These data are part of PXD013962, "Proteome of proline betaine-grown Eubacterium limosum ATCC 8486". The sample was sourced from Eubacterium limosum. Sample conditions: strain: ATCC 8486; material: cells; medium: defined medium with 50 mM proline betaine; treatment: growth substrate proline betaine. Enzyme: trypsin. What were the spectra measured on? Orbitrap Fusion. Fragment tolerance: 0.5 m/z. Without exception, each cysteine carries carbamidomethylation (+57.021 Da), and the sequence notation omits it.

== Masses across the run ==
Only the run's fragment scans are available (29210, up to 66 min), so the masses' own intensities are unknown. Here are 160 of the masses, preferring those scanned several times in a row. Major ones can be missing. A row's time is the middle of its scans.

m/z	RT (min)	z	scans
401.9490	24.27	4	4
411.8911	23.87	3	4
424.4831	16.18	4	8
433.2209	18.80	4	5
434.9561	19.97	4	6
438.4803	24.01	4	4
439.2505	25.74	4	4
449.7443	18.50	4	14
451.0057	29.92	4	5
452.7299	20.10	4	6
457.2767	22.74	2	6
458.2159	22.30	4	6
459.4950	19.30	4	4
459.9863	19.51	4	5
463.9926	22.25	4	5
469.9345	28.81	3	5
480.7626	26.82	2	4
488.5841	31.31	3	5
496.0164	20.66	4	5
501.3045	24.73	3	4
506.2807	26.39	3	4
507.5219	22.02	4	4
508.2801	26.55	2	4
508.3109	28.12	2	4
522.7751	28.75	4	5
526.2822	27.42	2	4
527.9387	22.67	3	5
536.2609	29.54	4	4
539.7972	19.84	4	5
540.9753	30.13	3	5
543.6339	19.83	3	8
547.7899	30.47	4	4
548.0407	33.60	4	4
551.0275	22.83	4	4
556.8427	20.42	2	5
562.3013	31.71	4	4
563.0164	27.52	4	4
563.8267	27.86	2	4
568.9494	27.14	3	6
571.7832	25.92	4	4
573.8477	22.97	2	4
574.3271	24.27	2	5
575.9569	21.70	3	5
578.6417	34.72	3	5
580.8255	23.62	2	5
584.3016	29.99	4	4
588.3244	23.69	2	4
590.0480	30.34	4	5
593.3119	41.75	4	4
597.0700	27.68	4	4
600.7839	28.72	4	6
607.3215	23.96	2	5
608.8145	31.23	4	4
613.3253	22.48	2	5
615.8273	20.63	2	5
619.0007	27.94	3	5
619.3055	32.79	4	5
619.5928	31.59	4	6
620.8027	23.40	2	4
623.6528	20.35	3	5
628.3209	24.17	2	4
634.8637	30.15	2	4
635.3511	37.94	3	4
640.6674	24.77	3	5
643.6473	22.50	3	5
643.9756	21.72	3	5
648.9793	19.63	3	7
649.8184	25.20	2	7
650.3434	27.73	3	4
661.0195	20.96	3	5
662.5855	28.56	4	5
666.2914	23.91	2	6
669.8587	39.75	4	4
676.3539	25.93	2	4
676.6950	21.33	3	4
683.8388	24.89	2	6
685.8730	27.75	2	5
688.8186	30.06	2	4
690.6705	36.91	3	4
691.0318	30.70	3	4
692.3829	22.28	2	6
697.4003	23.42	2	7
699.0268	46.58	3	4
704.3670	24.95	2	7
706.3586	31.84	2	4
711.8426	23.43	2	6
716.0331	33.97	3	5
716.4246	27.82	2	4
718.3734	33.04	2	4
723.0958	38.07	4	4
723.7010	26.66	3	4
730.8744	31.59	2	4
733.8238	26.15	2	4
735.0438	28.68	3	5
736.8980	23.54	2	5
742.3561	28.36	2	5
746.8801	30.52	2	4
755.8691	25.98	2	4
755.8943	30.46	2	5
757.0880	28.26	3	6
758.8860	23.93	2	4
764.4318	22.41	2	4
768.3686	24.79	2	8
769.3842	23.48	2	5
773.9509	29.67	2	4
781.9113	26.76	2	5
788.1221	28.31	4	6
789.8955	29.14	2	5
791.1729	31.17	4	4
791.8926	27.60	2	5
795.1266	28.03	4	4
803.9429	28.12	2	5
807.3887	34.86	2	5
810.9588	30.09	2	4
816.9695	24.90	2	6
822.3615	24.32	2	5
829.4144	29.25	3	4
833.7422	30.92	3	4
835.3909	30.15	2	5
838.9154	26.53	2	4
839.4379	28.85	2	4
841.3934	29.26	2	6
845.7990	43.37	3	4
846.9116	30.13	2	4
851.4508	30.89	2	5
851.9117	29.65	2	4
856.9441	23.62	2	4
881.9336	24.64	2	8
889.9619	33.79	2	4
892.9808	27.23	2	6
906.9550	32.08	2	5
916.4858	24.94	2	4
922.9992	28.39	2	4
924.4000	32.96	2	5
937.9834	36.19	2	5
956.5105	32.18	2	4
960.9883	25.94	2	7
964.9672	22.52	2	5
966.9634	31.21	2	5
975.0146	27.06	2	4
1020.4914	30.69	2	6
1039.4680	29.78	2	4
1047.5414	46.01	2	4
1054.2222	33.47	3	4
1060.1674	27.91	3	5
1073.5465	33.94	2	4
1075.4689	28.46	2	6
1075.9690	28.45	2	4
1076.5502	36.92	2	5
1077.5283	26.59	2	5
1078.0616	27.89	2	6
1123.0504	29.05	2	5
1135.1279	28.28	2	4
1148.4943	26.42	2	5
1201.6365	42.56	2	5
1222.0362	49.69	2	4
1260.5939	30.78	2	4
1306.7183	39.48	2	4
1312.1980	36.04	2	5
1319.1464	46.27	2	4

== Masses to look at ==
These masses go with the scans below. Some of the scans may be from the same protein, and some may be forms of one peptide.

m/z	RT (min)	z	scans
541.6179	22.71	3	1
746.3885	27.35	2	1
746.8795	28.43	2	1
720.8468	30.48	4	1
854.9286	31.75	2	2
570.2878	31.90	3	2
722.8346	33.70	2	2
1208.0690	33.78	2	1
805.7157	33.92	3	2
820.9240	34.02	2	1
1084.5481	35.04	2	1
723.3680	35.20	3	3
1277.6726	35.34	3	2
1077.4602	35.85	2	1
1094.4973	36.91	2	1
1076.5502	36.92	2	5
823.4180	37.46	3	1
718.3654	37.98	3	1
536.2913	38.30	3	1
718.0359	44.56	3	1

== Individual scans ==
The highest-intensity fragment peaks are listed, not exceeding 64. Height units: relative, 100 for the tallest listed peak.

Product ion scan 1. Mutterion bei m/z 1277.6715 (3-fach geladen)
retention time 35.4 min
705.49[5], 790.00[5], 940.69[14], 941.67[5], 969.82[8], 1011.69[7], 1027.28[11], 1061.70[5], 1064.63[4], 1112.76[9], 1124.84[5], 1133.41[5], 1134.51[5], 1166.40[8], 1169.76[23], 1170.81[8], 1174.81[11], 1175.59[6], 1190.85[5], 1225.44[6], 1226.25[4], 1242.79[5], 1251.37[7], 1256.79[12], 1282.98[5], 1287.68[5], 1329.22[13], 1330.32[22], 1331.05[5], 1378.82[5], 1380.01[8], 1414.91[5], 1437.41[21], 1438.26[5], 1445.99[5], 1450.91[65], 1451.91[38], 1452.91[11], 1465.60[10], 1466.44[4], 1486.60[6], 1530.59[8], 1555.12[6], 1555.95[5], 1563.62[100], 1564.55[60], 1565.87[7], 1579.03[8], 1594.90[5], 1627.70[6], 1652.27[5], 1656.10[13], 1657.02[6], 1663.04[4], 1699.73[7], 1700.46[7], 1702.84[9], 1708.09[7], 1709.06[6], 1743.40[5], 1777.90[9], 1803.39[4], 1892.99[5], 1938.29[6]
Candidates: no confident match

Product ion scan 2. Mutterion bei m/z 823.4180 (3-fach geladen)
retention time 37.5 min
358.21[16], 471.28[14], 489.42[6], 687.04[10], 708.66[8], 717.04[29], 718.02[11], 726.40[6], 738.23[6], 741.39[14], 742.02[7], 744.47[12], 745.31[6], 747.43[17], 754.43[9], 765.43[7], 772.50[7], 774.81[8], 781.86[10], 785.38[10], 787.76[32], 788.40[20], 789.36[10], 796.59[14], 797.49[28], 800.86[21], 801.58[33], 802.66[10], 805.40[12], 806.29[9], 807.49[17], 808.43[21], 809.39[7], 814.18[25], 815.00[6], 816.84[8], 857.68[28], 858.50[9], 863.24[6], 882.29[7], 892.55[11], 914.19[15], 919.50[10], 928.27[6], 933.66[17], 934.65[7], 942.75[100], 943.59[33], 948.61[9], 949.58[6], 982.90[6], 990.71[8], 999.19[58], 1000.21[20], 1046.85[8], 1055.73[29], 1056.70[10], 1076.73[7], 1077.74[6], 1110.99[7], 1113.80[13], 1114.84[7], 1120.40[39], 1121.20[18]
Candidates:
1. DIEILGLLLDHWADHNQEHAK with an M+1 precursor (prob. 99%)
Protein: Zinc transporter (PTZ04_04285, A0ABT5UKL9)
Peak labels: 358.21 b_3, 471.28 b_4, 687.04 y_11++, 726.40 y_6, 744.47 y_12++, 754.43 b_7, 800.86 y_13++, 857.68 y_14++, 914.19 y_15++, 919.50 b_16-H2O++, 942.75 y_16++, 999.19 y_17++, 1055.73 y_18++, 1120.40 y_19++

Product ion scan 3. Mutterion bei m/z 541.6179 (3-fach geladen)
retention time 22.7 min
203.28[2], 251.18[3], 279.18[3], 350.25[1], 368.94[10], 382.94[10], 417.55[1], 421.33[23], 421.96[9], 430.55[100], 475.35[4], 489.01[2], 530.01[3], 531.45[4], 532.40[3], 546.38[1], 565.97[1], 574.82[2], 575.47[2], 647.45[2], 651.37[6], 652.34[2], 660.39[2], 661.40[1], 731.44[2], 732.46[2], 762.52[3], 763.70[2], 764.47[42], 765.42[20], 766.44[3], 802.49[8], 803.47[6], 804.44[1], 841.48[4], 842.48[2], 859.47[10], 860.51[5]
Candidates:
1. IVHGDEIPDTATNLK (prob. 99%)
Protein: Rubrerythrin family protein (B2M23_07400, A0AAC9QTN9)
Peak labels: 350.25 b_3, 382.94 b_7++, 421.33 y_8-H2O++, 430.55 y_8++, 475.35 y_4, 546.38 y_5, 647.45 y_6, 651.37 b_6, 652.34 b_6 iso1, 762.52 y_7, 764.47 b_7, 765.42 b_7 iso1, 841.48 y_8-H2O, 859.47 y_8, 860.51 y_8 iso1

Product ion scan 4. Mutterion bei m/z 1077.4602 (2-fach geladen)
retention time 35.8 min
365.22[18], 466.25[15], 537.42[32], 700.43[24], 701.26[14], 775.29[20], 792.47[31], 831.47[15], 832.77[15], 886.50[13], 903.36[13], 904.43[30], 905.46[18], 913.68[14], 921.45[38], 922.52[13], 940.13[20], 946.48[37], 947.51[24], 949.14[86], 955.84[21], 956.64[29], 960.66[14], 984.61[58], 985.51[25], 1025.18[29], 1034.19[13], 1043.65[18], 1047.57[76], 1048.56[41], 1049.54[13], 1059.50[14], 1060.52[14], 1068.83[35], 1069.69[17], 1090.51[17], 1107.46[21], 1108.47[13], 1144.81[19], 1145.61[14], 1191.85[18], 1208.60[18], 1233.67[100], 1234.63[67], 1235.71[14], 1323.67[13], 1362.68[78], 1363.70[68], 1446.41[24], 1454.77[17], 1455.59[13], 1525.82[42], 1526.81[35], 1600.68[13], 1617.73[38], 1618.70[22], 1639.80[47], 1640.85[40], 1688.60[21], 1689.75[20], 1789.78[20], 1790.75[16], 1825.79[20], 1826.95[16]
Candidates:
1. DAAAGENYEWTDMYATFAK (prob. 99%)
Protein: Rubrerythrin family protein (B2M23_07400, A0AAC9QTN9)
Peak labels: 365.22 y_3, 466.25 y_4, 537.42 y_5, 700.43 y_6, 775.29 b_8-NH3, 792.47 b_8, 831.47 y_7, 903.36 b_9-H2O, 904.43 b_9-NH3 or y_15-H2O++, 913.68 y_15++, 921.45 b_9, 922.52 b_9 iso1, 940.13 y_16-H2O++, 946.48 y_8, 947.51 y_8 iso1, 949.14 y_16++, 984.61 y_17++, 1047.57 y_9, 1048.56 y_9 iso1, 1068.83 prec-H2O++, 1090.51 b_10-NH3, 1107.46 b_10, 1108.47 b_10 iso1, 1208.60 b_11, 1233.67 y_10, 1234.63 y_10 iso1, 1323.67 b_12, 1362.68 y_11, 1363.70 y_11 iso1, 1454.77 b_13, 1455.59 b_13 iso1, 1525.82 y_12, 1526.81 y_12 iso1, 1600.68 b_14-NH3, 1617.73 b_14, 1618.70 b_14 iso1, 1639.80 y_13, 1640.85 y_13 iso1, 1688.60 b_15, 1689.75 b_15 iso1, 1789.78 b_16, 1790.75 b_16 iso1, 1825.79 y_15, 1826.95 y_15 iso1

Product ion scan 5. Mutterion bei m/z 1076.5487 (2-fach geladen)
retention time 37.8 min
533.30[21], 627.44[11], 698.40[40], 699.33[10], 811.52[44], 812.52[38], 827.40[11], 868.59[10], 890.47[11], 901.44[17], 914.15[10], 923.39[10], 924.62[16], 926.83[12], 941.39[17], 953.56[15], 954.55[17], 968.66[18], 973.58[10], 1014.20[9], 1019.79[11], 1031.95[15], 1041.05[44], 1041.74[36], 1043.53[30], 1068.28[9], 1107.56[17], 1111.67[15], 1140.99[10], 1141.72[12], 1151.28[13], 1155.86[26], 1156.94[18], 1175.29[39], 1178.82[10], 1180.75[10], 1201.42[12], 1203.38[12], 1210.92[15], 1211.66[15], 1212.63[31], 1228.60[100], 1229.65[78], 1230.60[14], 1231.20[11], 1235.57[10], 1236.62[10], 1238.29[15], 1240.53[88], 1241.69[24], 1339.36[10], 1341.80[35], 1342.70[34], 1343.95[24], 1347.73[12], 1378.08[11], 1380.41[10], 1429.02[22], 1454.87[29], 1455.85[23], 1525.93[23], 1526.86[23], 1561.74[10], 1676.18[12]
Candidates:
1. AIEEAIALIGQADEHLMEAK (prob. 90%)
Protein: Zinc transporter (PTZ04_04285, A0ABT5UKL9)
Peak labels: 627.44 b_6, 698.40 b_7, 699.33 b_7 iso1, 811.52 b_8, 924.62 b_9, 1041.05 y_19++, 1043.53 y_9, 1180.75 b_12, 1228.60 y_11, 1229.65 y_11 iso1, 1341.80 y_12, 1342.70 y_12 iso1, 1454.87 y_13, 1455.85 y_13 iso1, 1525.93 y_14, 1526.86 y_14 iso1, 1561.74 b_15

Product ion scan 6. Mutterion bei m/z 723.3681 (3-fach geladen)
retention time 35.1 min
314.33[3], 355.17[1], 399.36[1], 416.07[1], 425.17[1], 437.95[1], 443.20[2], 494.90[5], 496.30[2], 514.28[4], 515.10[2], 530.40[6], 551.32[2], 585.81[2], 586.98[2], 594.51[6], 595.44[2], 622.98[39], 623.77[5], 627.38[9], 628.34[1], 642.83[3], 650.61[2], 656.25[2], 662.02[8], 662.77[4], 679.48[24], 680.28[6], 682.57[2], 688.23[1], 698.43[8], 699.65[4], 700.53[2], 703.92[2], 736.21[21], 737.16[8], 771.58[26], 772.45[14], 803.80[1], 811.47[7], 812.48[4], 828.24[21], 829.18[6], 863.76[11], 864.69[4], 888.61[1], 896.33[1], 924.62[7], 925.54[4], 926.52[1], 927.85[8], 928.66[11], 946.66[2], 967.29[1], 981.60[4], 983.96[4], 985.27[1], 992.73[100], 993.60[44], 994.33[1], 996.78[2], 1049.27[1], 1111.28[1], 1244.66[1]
Compared with scan 5, this peptide measures about 16.00 Da heavier. The peaks in common include scan 5's b_6, b_7, b_8 and b_9.
Candidates:
1. AIEEAIALIGQADEHLM(ox)EAK (prob. 99%)
Protein: Zinc transporter (PTZ04_04285, A0ABT5UKL9)
Peak labels: 314.33 b_3, 494.90 y_8++, 514.28 b_5, 530.40 y_9++, 594.51 y_10++, 622.98 y_11++, 627.38 b_6, 628.34 b_6 iso1, 679.48 y_12++, 698.43 b_7, 703.92 b_14-H2O++, 736.21 y_13++, 771.58 y_14++, 811.47 b_8, 812.48 b_8 iso1, 828.24 y_15++, 863.76 y_16++, 924.62 b_9, 925.54 b_9 iso1, 981.60 b_10, 992.73 y_18++

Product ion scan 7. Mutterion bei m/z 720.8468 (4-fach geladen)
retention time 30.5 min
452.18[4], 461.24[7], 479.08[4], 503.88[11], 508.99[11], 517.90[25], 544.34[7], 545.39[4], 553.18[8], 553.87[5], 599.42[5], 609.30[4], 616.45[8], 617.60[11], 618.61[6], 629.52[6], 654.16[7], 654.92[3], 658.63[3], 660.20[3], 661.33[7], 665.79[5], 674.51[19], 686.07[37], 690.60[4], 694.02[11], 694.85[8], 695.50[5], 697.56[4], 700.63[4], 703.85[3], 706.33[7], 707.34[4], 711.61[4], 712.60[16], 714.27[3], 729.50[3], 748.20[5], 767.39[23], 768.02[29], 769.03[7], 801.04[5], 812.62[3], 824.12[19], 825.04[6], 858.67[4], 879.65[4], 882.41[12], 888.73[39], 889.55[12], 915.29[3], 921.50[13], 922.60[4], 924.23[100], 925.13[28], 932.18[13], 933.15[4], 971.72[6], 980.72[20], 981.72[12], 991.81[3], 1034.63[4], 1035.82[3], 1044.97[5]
Candidates:
1. AREEGYSQIAELFEETATNEKEHAK (prob. 90%)
Protein: Rubrerythrin family protein (B2M23_07400, A0AAC9QTN9)
Peak labels: 517.90 b_9++, 616.45 y_16+++, 674.51 b_12++, 694.02 y_12++, 706.33 b_6, 707.34 b_6 iso1, 767.39 y_13++, 824.12 y_14++, 888.73 y_15++ or b_23+++, 921.50 b_8, 922.60 b_8 iso1, 924.23 y_16++, 980.72 y_17++, 1034.63 b_9, 1035.82 b_9 iso1

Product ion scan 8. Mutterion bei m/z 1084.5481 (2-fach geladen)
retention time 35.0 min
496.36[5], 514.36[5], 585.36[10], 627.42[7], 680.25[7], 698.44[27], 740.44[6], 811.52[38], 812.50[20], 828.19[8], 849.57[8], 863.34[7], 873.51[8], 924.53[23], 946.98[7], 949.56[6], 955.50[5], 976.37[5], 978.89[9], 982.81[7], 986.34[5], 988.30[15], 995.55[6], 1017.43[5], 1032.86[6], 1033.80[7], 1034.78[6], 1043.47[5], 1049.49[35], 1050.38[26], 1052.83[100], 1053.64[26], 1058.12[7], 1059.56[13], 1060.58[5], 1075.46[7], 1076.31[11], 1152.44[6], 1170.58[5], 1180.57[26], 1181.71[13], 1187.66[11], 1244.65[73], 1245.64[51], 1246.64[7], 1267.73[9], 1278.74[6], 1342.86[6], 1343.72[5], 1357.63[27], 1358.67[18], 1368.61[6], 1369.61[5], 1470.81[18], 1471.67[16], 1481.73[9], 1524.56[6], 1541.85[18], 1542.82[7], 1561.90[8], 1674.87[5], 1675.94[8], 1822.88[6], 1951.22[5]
Same neutral mass as scan 6, in a different charge state and at about the same time. Shared peaks include that scan's b_5, b_6, b_7, b_8, b_9 and y_15++.
Candidates:
1. AIEEAIALIGQADEHLM(ox)EAK (prob. 99%)
Protein: Zinc transporter (PTZ04_04285, A0ABT5UKL9)
Peak labels: 496.36 b_5-H2O, 514.36 b_5, 585.36 y_10-H2O++, 627.42 b_6, 698.44 b_7, 811.52 b_8, 812.50 b_8 iso1, 828.19 y_15++, 873.51 y_7, 924.53 b_9, 1049.49 y_19++, 1059.56 y_9, 1060.58 y_9 iso1, 1170.58 y_10-NH3, 1180.57 b_12, 1181.71 b_12 iso1, 1187.66 y_10, 1244.65 y_11, 1245.64 y_11 iso1, 1267.73 a_13, 1278.74 b_13-NH3, 1357.63 y_12, 1358.67 y_12 iso1, 1470.81 y_13, 1471.67 y_13 iso1, 1541.85 y_14, 1542.82 y_14 iso1, 1561.90 b_15, 1674.87 b_16

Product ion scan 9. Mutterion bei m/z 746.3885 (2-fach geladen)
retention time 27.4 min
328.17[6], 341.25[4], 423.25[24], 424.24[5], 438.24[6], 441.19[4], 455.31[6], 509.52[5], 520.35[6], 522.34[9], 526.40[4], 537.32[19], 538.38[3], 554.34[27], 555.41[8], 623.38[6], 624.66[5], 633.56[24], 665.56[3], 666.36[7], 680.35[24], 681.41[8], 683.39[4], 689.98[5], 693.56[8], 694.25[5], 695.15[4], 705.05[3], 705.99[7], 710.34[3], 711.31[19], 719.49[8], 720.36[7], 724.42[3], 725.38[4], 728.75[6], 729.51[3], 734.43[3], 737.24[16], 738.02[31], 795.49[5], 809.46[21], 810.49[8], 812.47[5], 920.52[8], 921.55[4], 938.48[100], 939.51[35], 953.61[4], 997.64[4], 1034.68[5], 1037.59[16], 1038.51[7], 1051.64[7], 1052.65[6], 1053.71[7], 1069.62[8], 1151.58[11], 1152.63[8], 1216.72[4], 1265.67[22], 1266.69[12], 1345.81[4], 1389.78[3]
Candidates:
1. LLNNVEEGTVFEK (prob. 99%)
Protein: Rubrerythrin family protein (B2M23_07400, A0AAC9QTN9)
Peak labels: 341.25 b_3, 423.25 y_3, 424.24 y_3 iso1, 438.24 b_4-NH3, 455.31 b_4, 522.34 y_4, 526.40 a_5, 537.32 b_5-NH3, 538.38 b_5-NH3 iso1, 554.34 b_5, 555.41 b_5 iso1, 623.38 y_5, 633.56 y_11++, 666.36 b_6-NH3, 680.35 y_6, 681.41 y_6 iso1, 683.39 b_6, 689.98 y_12++, 737.24 prec-H2O++, 795.49 b_7-NH3, 809.46 y_7, 810.49 y_7 iso1, 812.47 b_7, 920.52 y_8-H2O, 938.48 y_8, 939.51 y_8 iso1, 1037.59 y_9, 1038.51 y_9 iso1, 1051.64 b_10-H2O, 1069.62 b_10, 1151.58 y_10, 1152.63 y_10 iso1, 1216.72 b_11, 1265.67 y_11, 1266.69 y_11 iso1, 1345.81 b_12

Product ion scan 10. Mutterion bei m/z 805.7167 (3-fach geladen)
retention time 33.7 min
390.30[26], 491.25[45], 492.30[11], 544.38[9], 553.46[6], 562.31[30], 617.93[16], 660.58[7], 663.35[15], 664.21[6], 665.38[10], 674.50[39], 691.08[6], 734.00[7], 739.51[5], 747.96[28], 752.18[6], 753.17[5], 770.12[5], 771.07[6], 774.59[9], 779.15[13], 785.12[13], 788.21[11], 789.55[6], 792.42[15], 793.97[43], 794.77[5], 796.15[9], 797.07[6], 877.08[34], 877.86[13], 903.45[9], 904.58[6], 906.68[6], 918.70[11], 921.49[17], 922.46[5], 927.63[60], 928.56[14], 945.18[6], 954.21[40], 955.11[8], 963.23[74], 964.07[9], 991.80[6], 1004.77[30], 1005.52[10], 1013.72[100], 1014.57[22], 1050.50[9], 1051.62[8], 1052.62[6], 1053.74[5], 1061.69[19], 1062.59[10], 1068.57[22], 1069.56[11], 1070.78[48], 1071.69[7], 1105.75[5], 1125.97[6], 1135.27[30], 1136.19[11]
Candidates:
1. AREEGYSQIAELFEETATNEK (prob. 99%)
Protein: Rubrerythrin family protein (B2M23_07400, A0AAC9QTN9)
Peak labels: 390.30 y_3, 491.25 y_4, 492.30 y_4 iso1, 544.38 b_10-H2O++ or y_5-H2O, 553.46 b_10++, 562.31 y_5, 617.93 b_11++, 663.35 y_6, 664.21 y_6 iso1, 665.38 b_12-H2O++, 674.50 b_12++, 747.96 y_13++ or b_13++, 792.42 y_7, 877.08 b_15++, 903.45 b_8-H2O or y_8-H2O, 918.70 b_16-H2O++, 921.49 y_8 or b_8, 927.63 b_16++, 954.21 b_17-H2O++, 963.23 b_17++, 1013.72 b_18++, 1050.50 y_9-H2O, 1051.62 y_9-H2O iso1, 1061.69 b_19-H2O++, 1068.57 y_9, 1069.56 y_9 iso1, 1070.78 b_19++, 1135.27 b_20++

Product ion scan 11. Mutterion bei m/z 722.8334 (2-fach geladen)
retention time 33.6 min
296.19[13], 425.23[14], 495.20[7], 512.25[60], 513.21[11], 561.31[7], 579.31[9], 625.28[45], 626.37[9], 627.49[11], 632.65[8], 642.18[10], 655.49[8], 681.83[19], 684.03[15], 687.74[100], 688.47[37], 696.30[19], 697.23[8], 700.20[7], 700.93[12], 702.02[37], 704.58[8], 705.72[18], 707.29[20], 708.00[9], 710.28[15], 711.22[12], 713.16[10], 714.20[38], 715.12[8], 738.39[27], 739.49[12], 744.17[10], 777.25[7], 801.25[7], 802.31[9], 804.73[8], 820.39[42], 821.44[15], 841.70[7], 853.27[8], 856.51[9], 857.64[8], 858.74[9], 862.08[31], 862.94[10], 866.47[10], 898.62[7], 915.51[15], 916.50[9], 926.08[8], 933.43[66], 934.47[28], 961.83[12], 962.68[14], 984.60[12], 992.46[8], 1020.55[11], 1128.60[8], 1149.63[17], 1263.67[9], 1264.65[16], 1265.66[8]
Candidates:
1. TSGADFQILSENY (prob. 99%)
Protein: Rubrerythrin family protein (B2M23_07400, A0AAC9QTN9)
Peak labels: 296.19 y_2, 425.23 y_3, 495.20 y_4-NH3, 512.25 y_4, 513.21 y_4 iso1, 561.31 b_6-H2O, 579.31 b_6, 625.28 y_5, 626.37 y_5 iso1, 707.29 b_7, 714.20 prec-H2O++, 738.39 y_6, 739.49 y_6 iso1, 802.31 b_8-H2O, 820.39 b_8, 821.44 b_8 iso1, 866.47 y_7, 915.51 b_9-H2O, 933.43 b_9, 934.47 b_9 iso1, 992.46 a_10, 1020.55 b_10, 1128.60 y_9, 1149.63 b_11, 1263.67 b_12

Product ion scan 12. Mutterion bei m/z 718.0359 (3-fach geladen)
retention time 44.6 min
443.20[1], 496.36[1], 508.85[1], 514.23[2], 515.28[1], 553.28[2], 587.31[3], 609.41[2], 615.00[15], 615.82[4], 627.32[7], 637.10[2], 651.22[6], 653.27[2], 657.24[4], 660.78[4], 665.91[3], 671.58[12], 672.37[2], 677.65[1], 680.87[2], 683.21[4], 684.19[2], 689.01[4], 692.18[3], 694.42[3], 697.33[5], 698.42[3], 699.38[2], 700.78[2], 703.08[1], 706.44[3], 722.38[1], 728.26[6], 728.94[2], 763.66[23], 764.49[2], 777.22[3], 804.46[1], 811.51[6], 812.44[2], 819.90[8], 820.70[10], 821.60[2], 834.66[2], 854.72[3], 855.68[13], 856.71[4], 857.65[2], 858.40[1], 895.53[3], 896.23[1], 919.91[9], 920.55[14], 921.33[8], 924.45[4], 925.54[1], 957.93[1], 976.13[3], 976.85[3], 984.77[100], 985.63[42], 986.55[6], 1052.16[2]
The same neutral mass as scan 5, in a different charge state, but 7 min later. Recurring here: scan 5's b_6, b_8 and b_9.
Candidates:
1. AIEEAIALIGQADEHLMEAK (prob. 99%)
Protein: Zinc transporter (PTZ04_04285, A0ABT5UKL9)
Peak labels: 615.00 y_11++, 627.32 b_6, 671.58 y_12++, 728.26 y_6, 763.66 y_14++, 811.51 b_8, 812.44 b_8 iso1, 819.90 y_15++, 855.68 y_16++, 919.91 y_17++, 924.45 b_9, 925.54 b_9 iso1, 984.77 y_18++

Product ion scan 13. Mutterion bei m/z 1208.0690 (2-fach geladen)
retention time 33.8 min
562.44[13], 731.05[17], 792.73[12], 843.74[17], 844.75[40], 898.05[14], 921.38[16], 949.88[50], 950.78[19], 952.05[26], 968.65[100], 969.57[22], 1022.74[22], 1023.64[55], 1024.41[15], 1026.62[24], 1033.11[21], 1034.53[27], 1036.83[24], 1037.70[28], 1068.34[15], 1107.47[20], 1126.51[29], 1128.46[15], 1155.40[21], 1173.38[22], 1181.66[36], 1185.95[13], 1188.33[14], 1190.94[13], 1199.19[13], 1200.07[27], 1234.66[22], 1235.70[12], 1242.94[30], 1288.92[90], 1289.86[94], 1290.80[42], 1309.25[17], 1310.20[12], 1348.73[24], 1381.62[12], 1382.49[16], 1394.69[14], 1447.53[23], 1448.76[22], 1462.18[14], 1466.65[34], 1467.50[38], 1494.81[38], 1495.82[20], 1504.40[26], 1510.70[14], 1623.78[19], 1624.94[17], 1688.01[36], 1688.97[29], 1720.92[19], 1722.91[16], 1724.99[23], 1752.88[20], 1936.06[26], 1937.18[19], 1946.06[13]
Candidates:
1. AREEGYSQIAELFEETATNEK (prob. 90%)
Protein: Rubrerythrin family protein (B2M23_07400, A0AAC9QTN9)
Peak labels: 562.44 y_5, 921.38 b_8 or y_8, 1034.53 b_9, 1068.34 y_9, 1181.66 y_10, 1199.19 prec-H2O++, 1234.66 b_11, 1235.70 b_11 iso1, 1381.62 y_12, 1494.81 y_13, 1495.82 y_13 iso1, 1623.78 b_14, 1624.94 b_14 iso1, 1752.88 b_15

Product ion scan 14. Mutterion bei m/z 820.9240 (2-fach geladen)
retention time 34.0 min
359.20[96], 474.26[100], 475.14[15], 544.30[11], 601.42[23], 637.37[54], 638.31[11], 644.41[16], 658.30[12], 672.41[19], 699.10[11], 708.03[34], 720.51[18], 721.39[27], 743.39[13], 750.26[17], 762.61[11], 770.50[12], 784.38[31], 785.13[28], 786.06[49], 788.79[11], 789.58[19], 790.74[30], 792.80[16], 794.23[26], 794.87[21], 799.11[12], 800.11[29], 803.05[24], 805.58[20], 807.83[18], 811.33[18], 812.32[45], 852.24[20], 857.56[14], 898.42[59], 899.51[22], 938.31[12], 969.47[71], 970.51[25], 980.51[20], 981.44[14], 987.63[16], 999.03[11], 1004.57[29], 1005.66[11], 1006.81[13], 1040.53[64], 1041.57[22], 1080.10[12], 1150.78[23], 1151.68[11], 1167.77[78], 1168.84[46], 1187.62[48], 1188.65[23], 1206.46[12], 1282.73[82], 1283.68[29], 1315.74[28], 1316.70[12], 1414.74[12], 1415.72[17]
Candidates:
1. ILVQFAANFYDPSR (prob. 99%)
Protein: Uncharacterized protein (B2M23_10740, A0AAC9W3E4)
Peak labels: 359.20 y_3, 474.26 y_4, 475.14 y_4 iso1, 601.42 b_5, 637.37 y_5, 638.31 y_5 iso1, 644.41 a_6, 658.30 y_11++, 672.41 b_6, 708.03 y_12++, 743.39 b_7, 784.38 y_6, 812.32 prec-H2O++, 857.56 b_8, 898.42 y_7, 899.51 y_7 iso1, 969.47 y_8, 970.51 y_8 iso1, 987.63 b_9-NH3, 1004.57 b_9, 1005.66 b_9 iso1, 1040.53 y_9, 1041.57 y_9 iso1, 1167.77 b_10, 1168.84 b_10 iso1, 1187.62 y_10, 1188.65 y_10 iso1, 1282.73 b_11, 1283.68 b_11 iso1, 1315.74 y_11, 1316.70 y_11 iso1, 1414.74 y_12

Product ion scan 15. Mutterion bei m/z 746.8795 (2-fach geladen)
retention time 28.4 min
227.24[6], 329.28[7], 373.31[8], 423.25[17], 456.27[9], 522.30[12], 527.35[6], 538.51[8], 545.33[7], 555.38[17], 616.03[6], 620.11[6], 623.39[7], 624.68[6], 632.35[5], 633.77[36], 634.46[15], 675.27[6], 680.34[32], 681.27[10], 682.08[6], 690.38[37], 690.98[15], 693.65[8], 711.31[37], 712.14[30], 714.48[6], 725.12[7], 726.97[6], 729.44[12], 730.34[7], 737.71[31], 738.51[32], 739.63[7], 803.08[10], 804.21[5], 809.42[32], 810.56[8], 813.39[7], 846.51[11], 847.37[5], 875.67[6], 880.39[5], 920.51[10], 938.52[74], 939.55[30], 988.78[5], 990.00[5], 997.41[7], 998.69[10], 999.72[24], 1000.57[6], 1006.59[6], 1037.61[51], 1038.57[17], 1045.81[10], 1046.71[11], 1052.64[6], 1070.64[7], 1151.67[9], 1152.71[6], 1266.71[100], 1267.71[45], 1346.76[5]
Against scan 9, the neutral mass is about 0.98 Da heavier. The peaks in common include that scan's y_5, y_6, y_7, y_8, y_9, y_10, y_11++ and y_12++.
Candidates:
1. LLN(deam)NVEEGTVFEK (prob. 50%)
2. LLNN(deam)VEEGTVFEK (prob. 45%)
The site of the modification is ambiguous.
Protein: Rubrerythrin family protein (B2M23_07400, A0AAC9QTN9)
Peak labels, assuming the first: 227.24 b_2, 423.25 y_3, 456.27 b_4, 522.30 y_4, 527.35 a_5, 555.38 b_5, 623.39 y_5, 633.77 y_11++, 680.34 y_6, 681.27 y_6 iso1, 690.38 y_12++, 737.71 prec-H2O++, 809.42 y_7, 810.56 y_7 iso1, 813.39 b_7, 920.51 y_8-H2O, 938.52 y_8, 939.55 y_8 iso1, 1037.61 y_9, 1038.57 y_9 iso1, 1052.64 b_10-H2O, 1070.64 b_10, 1151.67 y_10, 1152.71 y_10 iso1, 1266.71 y_11, 1267.71 y_11 iso1, 1346.76 b_12

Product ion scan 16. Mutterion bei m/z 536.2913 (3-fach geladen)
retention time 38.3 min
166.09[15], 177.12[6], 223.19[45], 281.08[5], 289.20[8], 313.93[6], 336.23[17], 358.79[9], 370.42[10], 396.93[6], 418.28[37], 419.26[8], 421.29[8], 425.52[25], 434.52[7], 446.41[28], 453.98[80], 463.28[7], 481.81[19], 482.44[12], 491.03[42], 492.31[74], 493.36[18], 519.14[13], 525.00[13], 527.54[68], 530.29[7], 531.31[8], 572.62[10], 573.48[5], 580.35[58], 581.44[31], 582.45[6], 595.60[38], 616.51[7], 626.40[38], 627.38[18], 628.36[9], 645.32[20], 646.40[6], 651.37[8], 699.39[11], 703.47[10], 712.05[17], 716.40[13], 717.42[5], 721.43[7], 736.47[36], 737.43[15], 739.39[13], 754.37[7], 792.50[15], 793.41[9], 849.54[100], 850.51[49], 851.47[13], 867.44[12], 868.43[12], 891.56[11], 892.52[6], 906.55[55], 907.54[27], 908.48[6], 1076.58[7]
Candidates:
1. IAFLFEAVANIENR (prob. 99%)
Protein: Rubrerythrin family protein (B2M23_07400, A0AAC9QTN9)
Peak labels: 289.20 y_2, 358.79 y_6++, 396.93 b_7++, 418.28 y_3, 419.26 y_3 iso1, 446.41 b_8++, 481.81 b_9++, 531.31 y_4, 595.60 b_11++, 645.32 y_5, 646.40 y_5 iso1, 699.39 y_6-NH3, 712.05 y_12++, 716.40 y_6, 717.42 y_6 iso1, 721.43 b_6, 792.50 b_7, 793.41 b_7 iso1, 891.56 b_8, 892.52 b_8 iso1, 1076.58 b_10

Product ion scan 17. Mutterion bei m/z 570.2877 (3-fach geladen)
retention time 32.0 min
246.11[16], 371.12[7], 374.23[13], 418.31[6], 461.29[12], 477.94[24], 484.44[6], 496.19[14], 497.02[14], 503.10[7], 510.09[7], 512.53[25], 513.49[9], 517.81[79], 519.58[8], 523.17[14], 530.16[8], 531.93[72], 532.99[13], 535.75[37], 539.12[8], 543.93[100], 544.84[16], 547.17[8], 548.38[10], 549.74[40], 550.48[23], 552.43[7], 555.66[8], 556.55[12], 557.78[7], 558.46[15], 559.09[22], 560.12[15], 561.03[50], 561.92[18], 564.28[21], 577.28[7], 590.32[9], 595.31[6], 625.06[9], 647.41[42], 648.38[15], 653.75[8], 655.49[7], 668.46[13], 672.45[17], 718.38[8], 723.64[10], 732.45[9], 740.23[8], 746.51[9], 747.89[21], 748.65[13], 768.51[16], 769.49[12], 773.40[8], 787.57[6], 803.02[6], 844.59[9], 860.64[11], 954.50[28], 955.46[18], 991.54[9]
Candidates:
1. TETNLLTAFAGESQAR (prob. 90%)
Protein: Rubrerythrin family protein (B2M23_07400, A0AAC9QTN9)
Peak labels: 246.11 y_2, 374.23 y_3, 418.31 a_4, 461.29 y_4, 496.19 b_9++, 519.58 y_10++, 531.93 b_10++, 590.32 y_5, 625.06 b_12++, 647.41 y_6, 648.38 y_6 iso1, 655.49 b_6-NH3, 668.46 b_13++, 672.45 b_6, 718.38 y_7, 732.45 b_14++, 740.23 y_14++, 773.40 b_7, 844.59 b_8, 991.54 b_9

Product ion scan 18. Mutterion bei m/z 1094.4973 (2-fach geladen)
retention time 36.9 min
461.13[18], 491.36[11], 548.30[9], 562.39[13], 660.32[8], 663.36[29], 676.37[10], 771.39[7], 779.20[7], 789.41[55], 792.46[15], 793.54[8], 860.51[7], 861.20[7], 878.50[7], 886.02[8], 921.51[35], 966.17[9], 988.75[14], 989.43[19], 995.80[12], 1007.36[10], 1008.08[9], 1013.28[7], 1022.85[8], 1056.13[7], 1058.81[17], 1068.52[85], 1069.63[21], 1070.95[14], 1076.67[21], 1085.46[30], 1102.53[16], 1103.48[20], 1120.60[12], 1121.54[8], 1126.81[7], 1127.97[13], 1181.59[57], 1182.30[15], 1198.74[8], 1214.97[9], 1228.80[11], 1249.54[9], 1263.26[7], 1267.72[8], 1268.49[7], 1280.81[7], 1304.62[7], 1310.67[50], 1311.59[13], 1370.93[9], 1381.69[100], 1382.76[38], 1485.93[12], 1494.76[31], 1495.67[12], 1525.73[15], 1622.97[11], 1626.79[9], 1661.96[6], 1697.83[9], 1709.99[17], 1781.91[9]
Relative to scan 13, this peptide measures about 227.14 Da lighter. Recurring here: scan 13's y_5, y_9, y_10, y_12 and y_13. Shifted by that mass: that scan's b_11 to 1007.36 (b_9 here), b_15 to 1525.73 (b_13 here).
Candidates:
1. EEGYSQIAELFEETATNEK (prob. 99%)
Protein: Rubrerythrin family protein (B2M23_07400, A0AAC9QTN9)
Peak labels: 461.13 b_4-H2O, 491.36 y_4, 548.30 b_5-H2O, 562.39 y_5, 663.36 y_6, 676.37 b_6-H2O, 789.41 b_7-H2O, 792.46 y_7, 793.54 y_7 iso1, 860.51 b_8-H2O, 878.50 b_8, 921.51 y_8, 989.43 b_9-H2O, 1007.36 b_9, 1068.52 y_9, 1069.63 y_9 iso1, 1085.46 prec-H2O++, 1102.53 b_10-H2O, 1103.48 b_10-NH3, 1120.60 b_10, 1121.54 b_10 iso1, 1181.59 y_10, 1249.54 b_11-H2O, 1267.72 b_11, 1310.67 y_11, 1311.59 y_11 iso1, 1381.69 y_12, 1382.76 y_12 iso1, 1494.76 y_13, 1495.67 y_13 iso1, 1525.73 b_13, 1622.97 y_14, 1626.79 b_14, 1697.83 b_15, 1709.99 y_15, 1781.91 b_16-NH3

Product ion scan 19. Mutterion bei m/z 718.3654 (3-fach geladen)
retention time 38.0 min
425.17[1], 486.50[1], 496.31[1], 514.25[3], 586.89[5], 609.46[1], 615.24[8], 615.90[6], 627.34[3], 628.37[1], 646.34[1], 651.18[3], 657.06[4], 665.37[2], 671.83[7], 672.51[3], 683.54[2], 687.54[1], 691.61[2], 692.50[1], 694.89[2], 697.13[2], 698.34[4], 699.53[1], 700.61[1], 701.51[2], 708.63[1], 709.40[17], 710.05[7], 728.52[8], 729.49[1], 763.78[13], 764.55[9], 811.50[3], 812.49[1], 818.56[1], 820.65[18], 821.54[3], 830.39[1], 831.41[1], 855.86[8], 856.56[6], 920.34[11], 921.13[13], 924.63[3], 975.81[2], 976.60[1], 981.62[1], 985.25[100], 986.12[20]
Compared with scan 12, the neutral mass is about 0.99 Da heavier. Recurring here: scan 12's b_8, b_9, y_11++, y_12++, y_14++, y_16++, y_17++ and y_18++.
Candidates:
1. AIEEAIALIGQ(deam)ADEHLMEAK (prob. 80%)
Protein: Zinc transporter (PTZ04_04285, A0ABT5UKL9), if the peptide is right
Peak labels: 514.25 b_5, 586.89 y_10++, 615.24 y_11++, 627.34 b_6, 628.37 b_6 iso1, 671.83 y_12++, 698.34 b_7, 699.53 b_7 iso1, 763.78 y_14++, 811.50 b_8, 812.49 b_8 iso1, 820.65 y_15++, 855.86 y_16++, 920.34 y_17++, 924.63 b_9, 985.25 y_18++

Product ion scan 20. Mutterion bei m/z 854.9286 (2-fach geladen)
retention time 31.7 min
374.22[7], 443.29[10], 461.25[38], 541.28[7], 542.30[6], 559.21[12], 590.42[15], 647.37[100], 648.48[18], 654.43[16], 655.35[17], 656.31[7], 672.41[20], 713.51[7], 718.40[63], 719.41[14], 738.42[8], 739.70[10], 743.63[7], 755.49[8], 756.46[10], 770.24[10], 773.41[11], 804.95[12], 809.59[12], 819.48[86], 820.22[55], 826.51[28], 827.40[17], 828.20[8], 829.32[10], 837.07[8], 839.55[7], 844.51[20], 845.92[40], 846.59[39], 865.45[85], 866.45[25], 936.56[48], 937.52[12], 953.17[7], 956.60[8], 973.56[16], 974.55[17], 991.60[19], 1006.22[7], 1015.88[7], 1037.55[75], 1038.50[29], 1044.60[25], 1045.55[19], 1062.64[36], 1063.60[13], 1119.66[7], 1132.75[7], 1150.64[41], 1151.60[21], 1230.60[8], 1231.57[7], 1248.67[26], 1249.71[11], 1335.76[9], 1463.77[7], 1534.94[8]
The same neutral mass as scan 17, at another charge and at about the same time. Shared peaks include scan 17's b_7, b_8, b_9, y_3, y_4, y_5, y_6 and y_7.
Candidates:
1. TETNLLTAFAGESQAR (prob. 99%)
Protein: Rubrerythrin family protein (B2M23_07400, A0AAC9QTN9)
Peak labels: 374.22 y_3, 443.29 y_4-H2O, 461.25 y_4, 541.28 b_5-H2O, 559.21 b_5, 590.42 y_5, 647.37 y_6, 648.48 y_6 iso1, 654.43 b_6-H2O, 655.35 b_6-NH3, 656.31 b_6-NH3 iso1, 672.41 b_6, 718.40 y_7, 719.41 y_7 iso1, 755.49 b_7-H2O, 756.46 b_7-NH3, 773.41 b_7, 826.51 b_8-H2O, 827.40 b_8-H2O iso1, 844.51 b_8, 845.92 prec-H2O++, 865.45 y_8, 866.45 y_8 iso1, 936.56 y_9, 937.52 y_9 iso1, 973.56 b_9-H2O, 974.55 b_9-NH3, 991.60 b_9, 1037.55 y_10, 1038.50 y_10 iso1, 1044.60 b_10-H2O, 1062.64 b_10, 1063.60 b_10 iso1, 1119.66 b_11, 1132.75 y_11-H2O, 1150.64 y_11, 1151.60 y_11 iso1, 1230.60 b_12-H2O, 1248.67 b_12, 1249.71 b_12 iso1, 1335.76 b_13, 1463.77 b_14, 1534.94 b_15

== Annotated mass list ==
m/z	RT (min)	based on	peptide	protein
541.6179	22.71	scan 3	IVHGDEIPDTATNLK	Rubrerythrin family protein (A0AAC9QTN9)
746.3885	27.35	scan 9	LLNNVEEGTVFEK	Rubrerythrin family protein (A0AAC9QTN9)
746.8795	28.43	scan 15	LLN(deam)NVEEGTVFEK (site uncertain)	Rubrerythrin family protein (A0AAC9QTN9)
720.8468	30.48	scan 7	AREEGYSQIAELFEETATNEKEHAK	Rubrerythrin family protein (A0AAC9QTN9)
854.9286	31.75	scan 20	TETNLLTAFAGESQAR	Rubrerythrin family protein (A0AAC9QTN9)
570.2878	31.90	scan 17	TETNLLTAFAGESQAR	Rubrerythrin family protein (A0AAC9QTN9)
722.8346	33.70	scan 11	TSGADFQILSENY	Rubrerythrin family protein (A0AAC9QTN9)
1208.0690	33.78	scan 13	AREEGYSQIAELFEETATNEK	Rubrerythrin family protein (A0AAC9QTN9)
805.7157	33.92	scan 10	AREEGYSQIAELFEETATNEK	Rubrerythrin family protein (A0AAC9QTN9)
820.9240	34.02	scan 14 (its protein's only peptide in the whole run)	ILVQFAANFYDPSR	Uncharacterized protein (A0AAC9W3E4) (rests on one peptide)
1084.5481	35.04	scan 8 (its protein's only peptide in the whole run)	AIEEAIALIGQADEHLM(ox)EAK	Zinc transporter (A0ABT5UKL9) (rests on one peptide)
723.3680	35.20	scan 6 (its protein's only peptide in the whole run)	AIEEAIALIGQADEHLM(ox)EAK	Zinc transporter (A0ABT5UKL9) (rests on one peptide)
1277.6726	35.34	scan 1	no label	-
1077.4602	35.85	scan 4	DAAAGENYEWTDMYATFAK	Rubrerythrin family protein (A0AAC9QTN9)
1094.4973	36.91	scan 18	EEGYSQIAELFEETATNEK	Rubrerythrin family protein (A0AAC9QTN9)
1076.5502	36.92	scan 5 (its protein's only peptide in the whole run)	AIEEAIALIGQADEHLMEAK	Zinc transporter (A0ABT5UKL9) (rests on one peptide)
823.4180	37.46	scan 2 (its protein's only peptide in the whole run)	DIEILGLLLDHWADHNQEHAK with an M+1 precursor	Zinc transporter (A0ABT5UKL9) (rests on one peptide)
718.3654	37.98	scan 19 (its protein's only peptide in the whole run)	AIEEAIALIGQ(deam)ADEHLMEAK (uncertain)	Zinc transporter (A0ABT5UKL9), if the peptide is right (rests on one peptide)
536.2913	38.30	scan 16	IAFLFEAVANIENR	Rubrerythrin family protein (A0AAC9QTN9)
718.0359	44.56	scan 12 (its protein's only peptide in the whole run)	AIEEAIALIGQADEHLMEAK	Zinc transporter (A0ABT5UKL9) (rests on one peptide)

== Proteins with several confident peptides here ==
- Scans 2, 5, 6, 8 and 12: 2 peptides of Zinc transporter (PTZ04_04285, A0ABT5UKL9). These scans cover residues 66-86 and 106-125 of its 130 residues. Scan 19 may belong here too.
- Scans 3, 4, 7, 9, 10, 11, 13, 15, 16, 17, 18 and 20: 9 peptides of Rubrerythrin family protein (B2M23_07400, A0AAC9QTN9). These scans cover residues 8-23, 33-57, 62-95, 105-118, 126-138 and 167-179 of its 179 residues.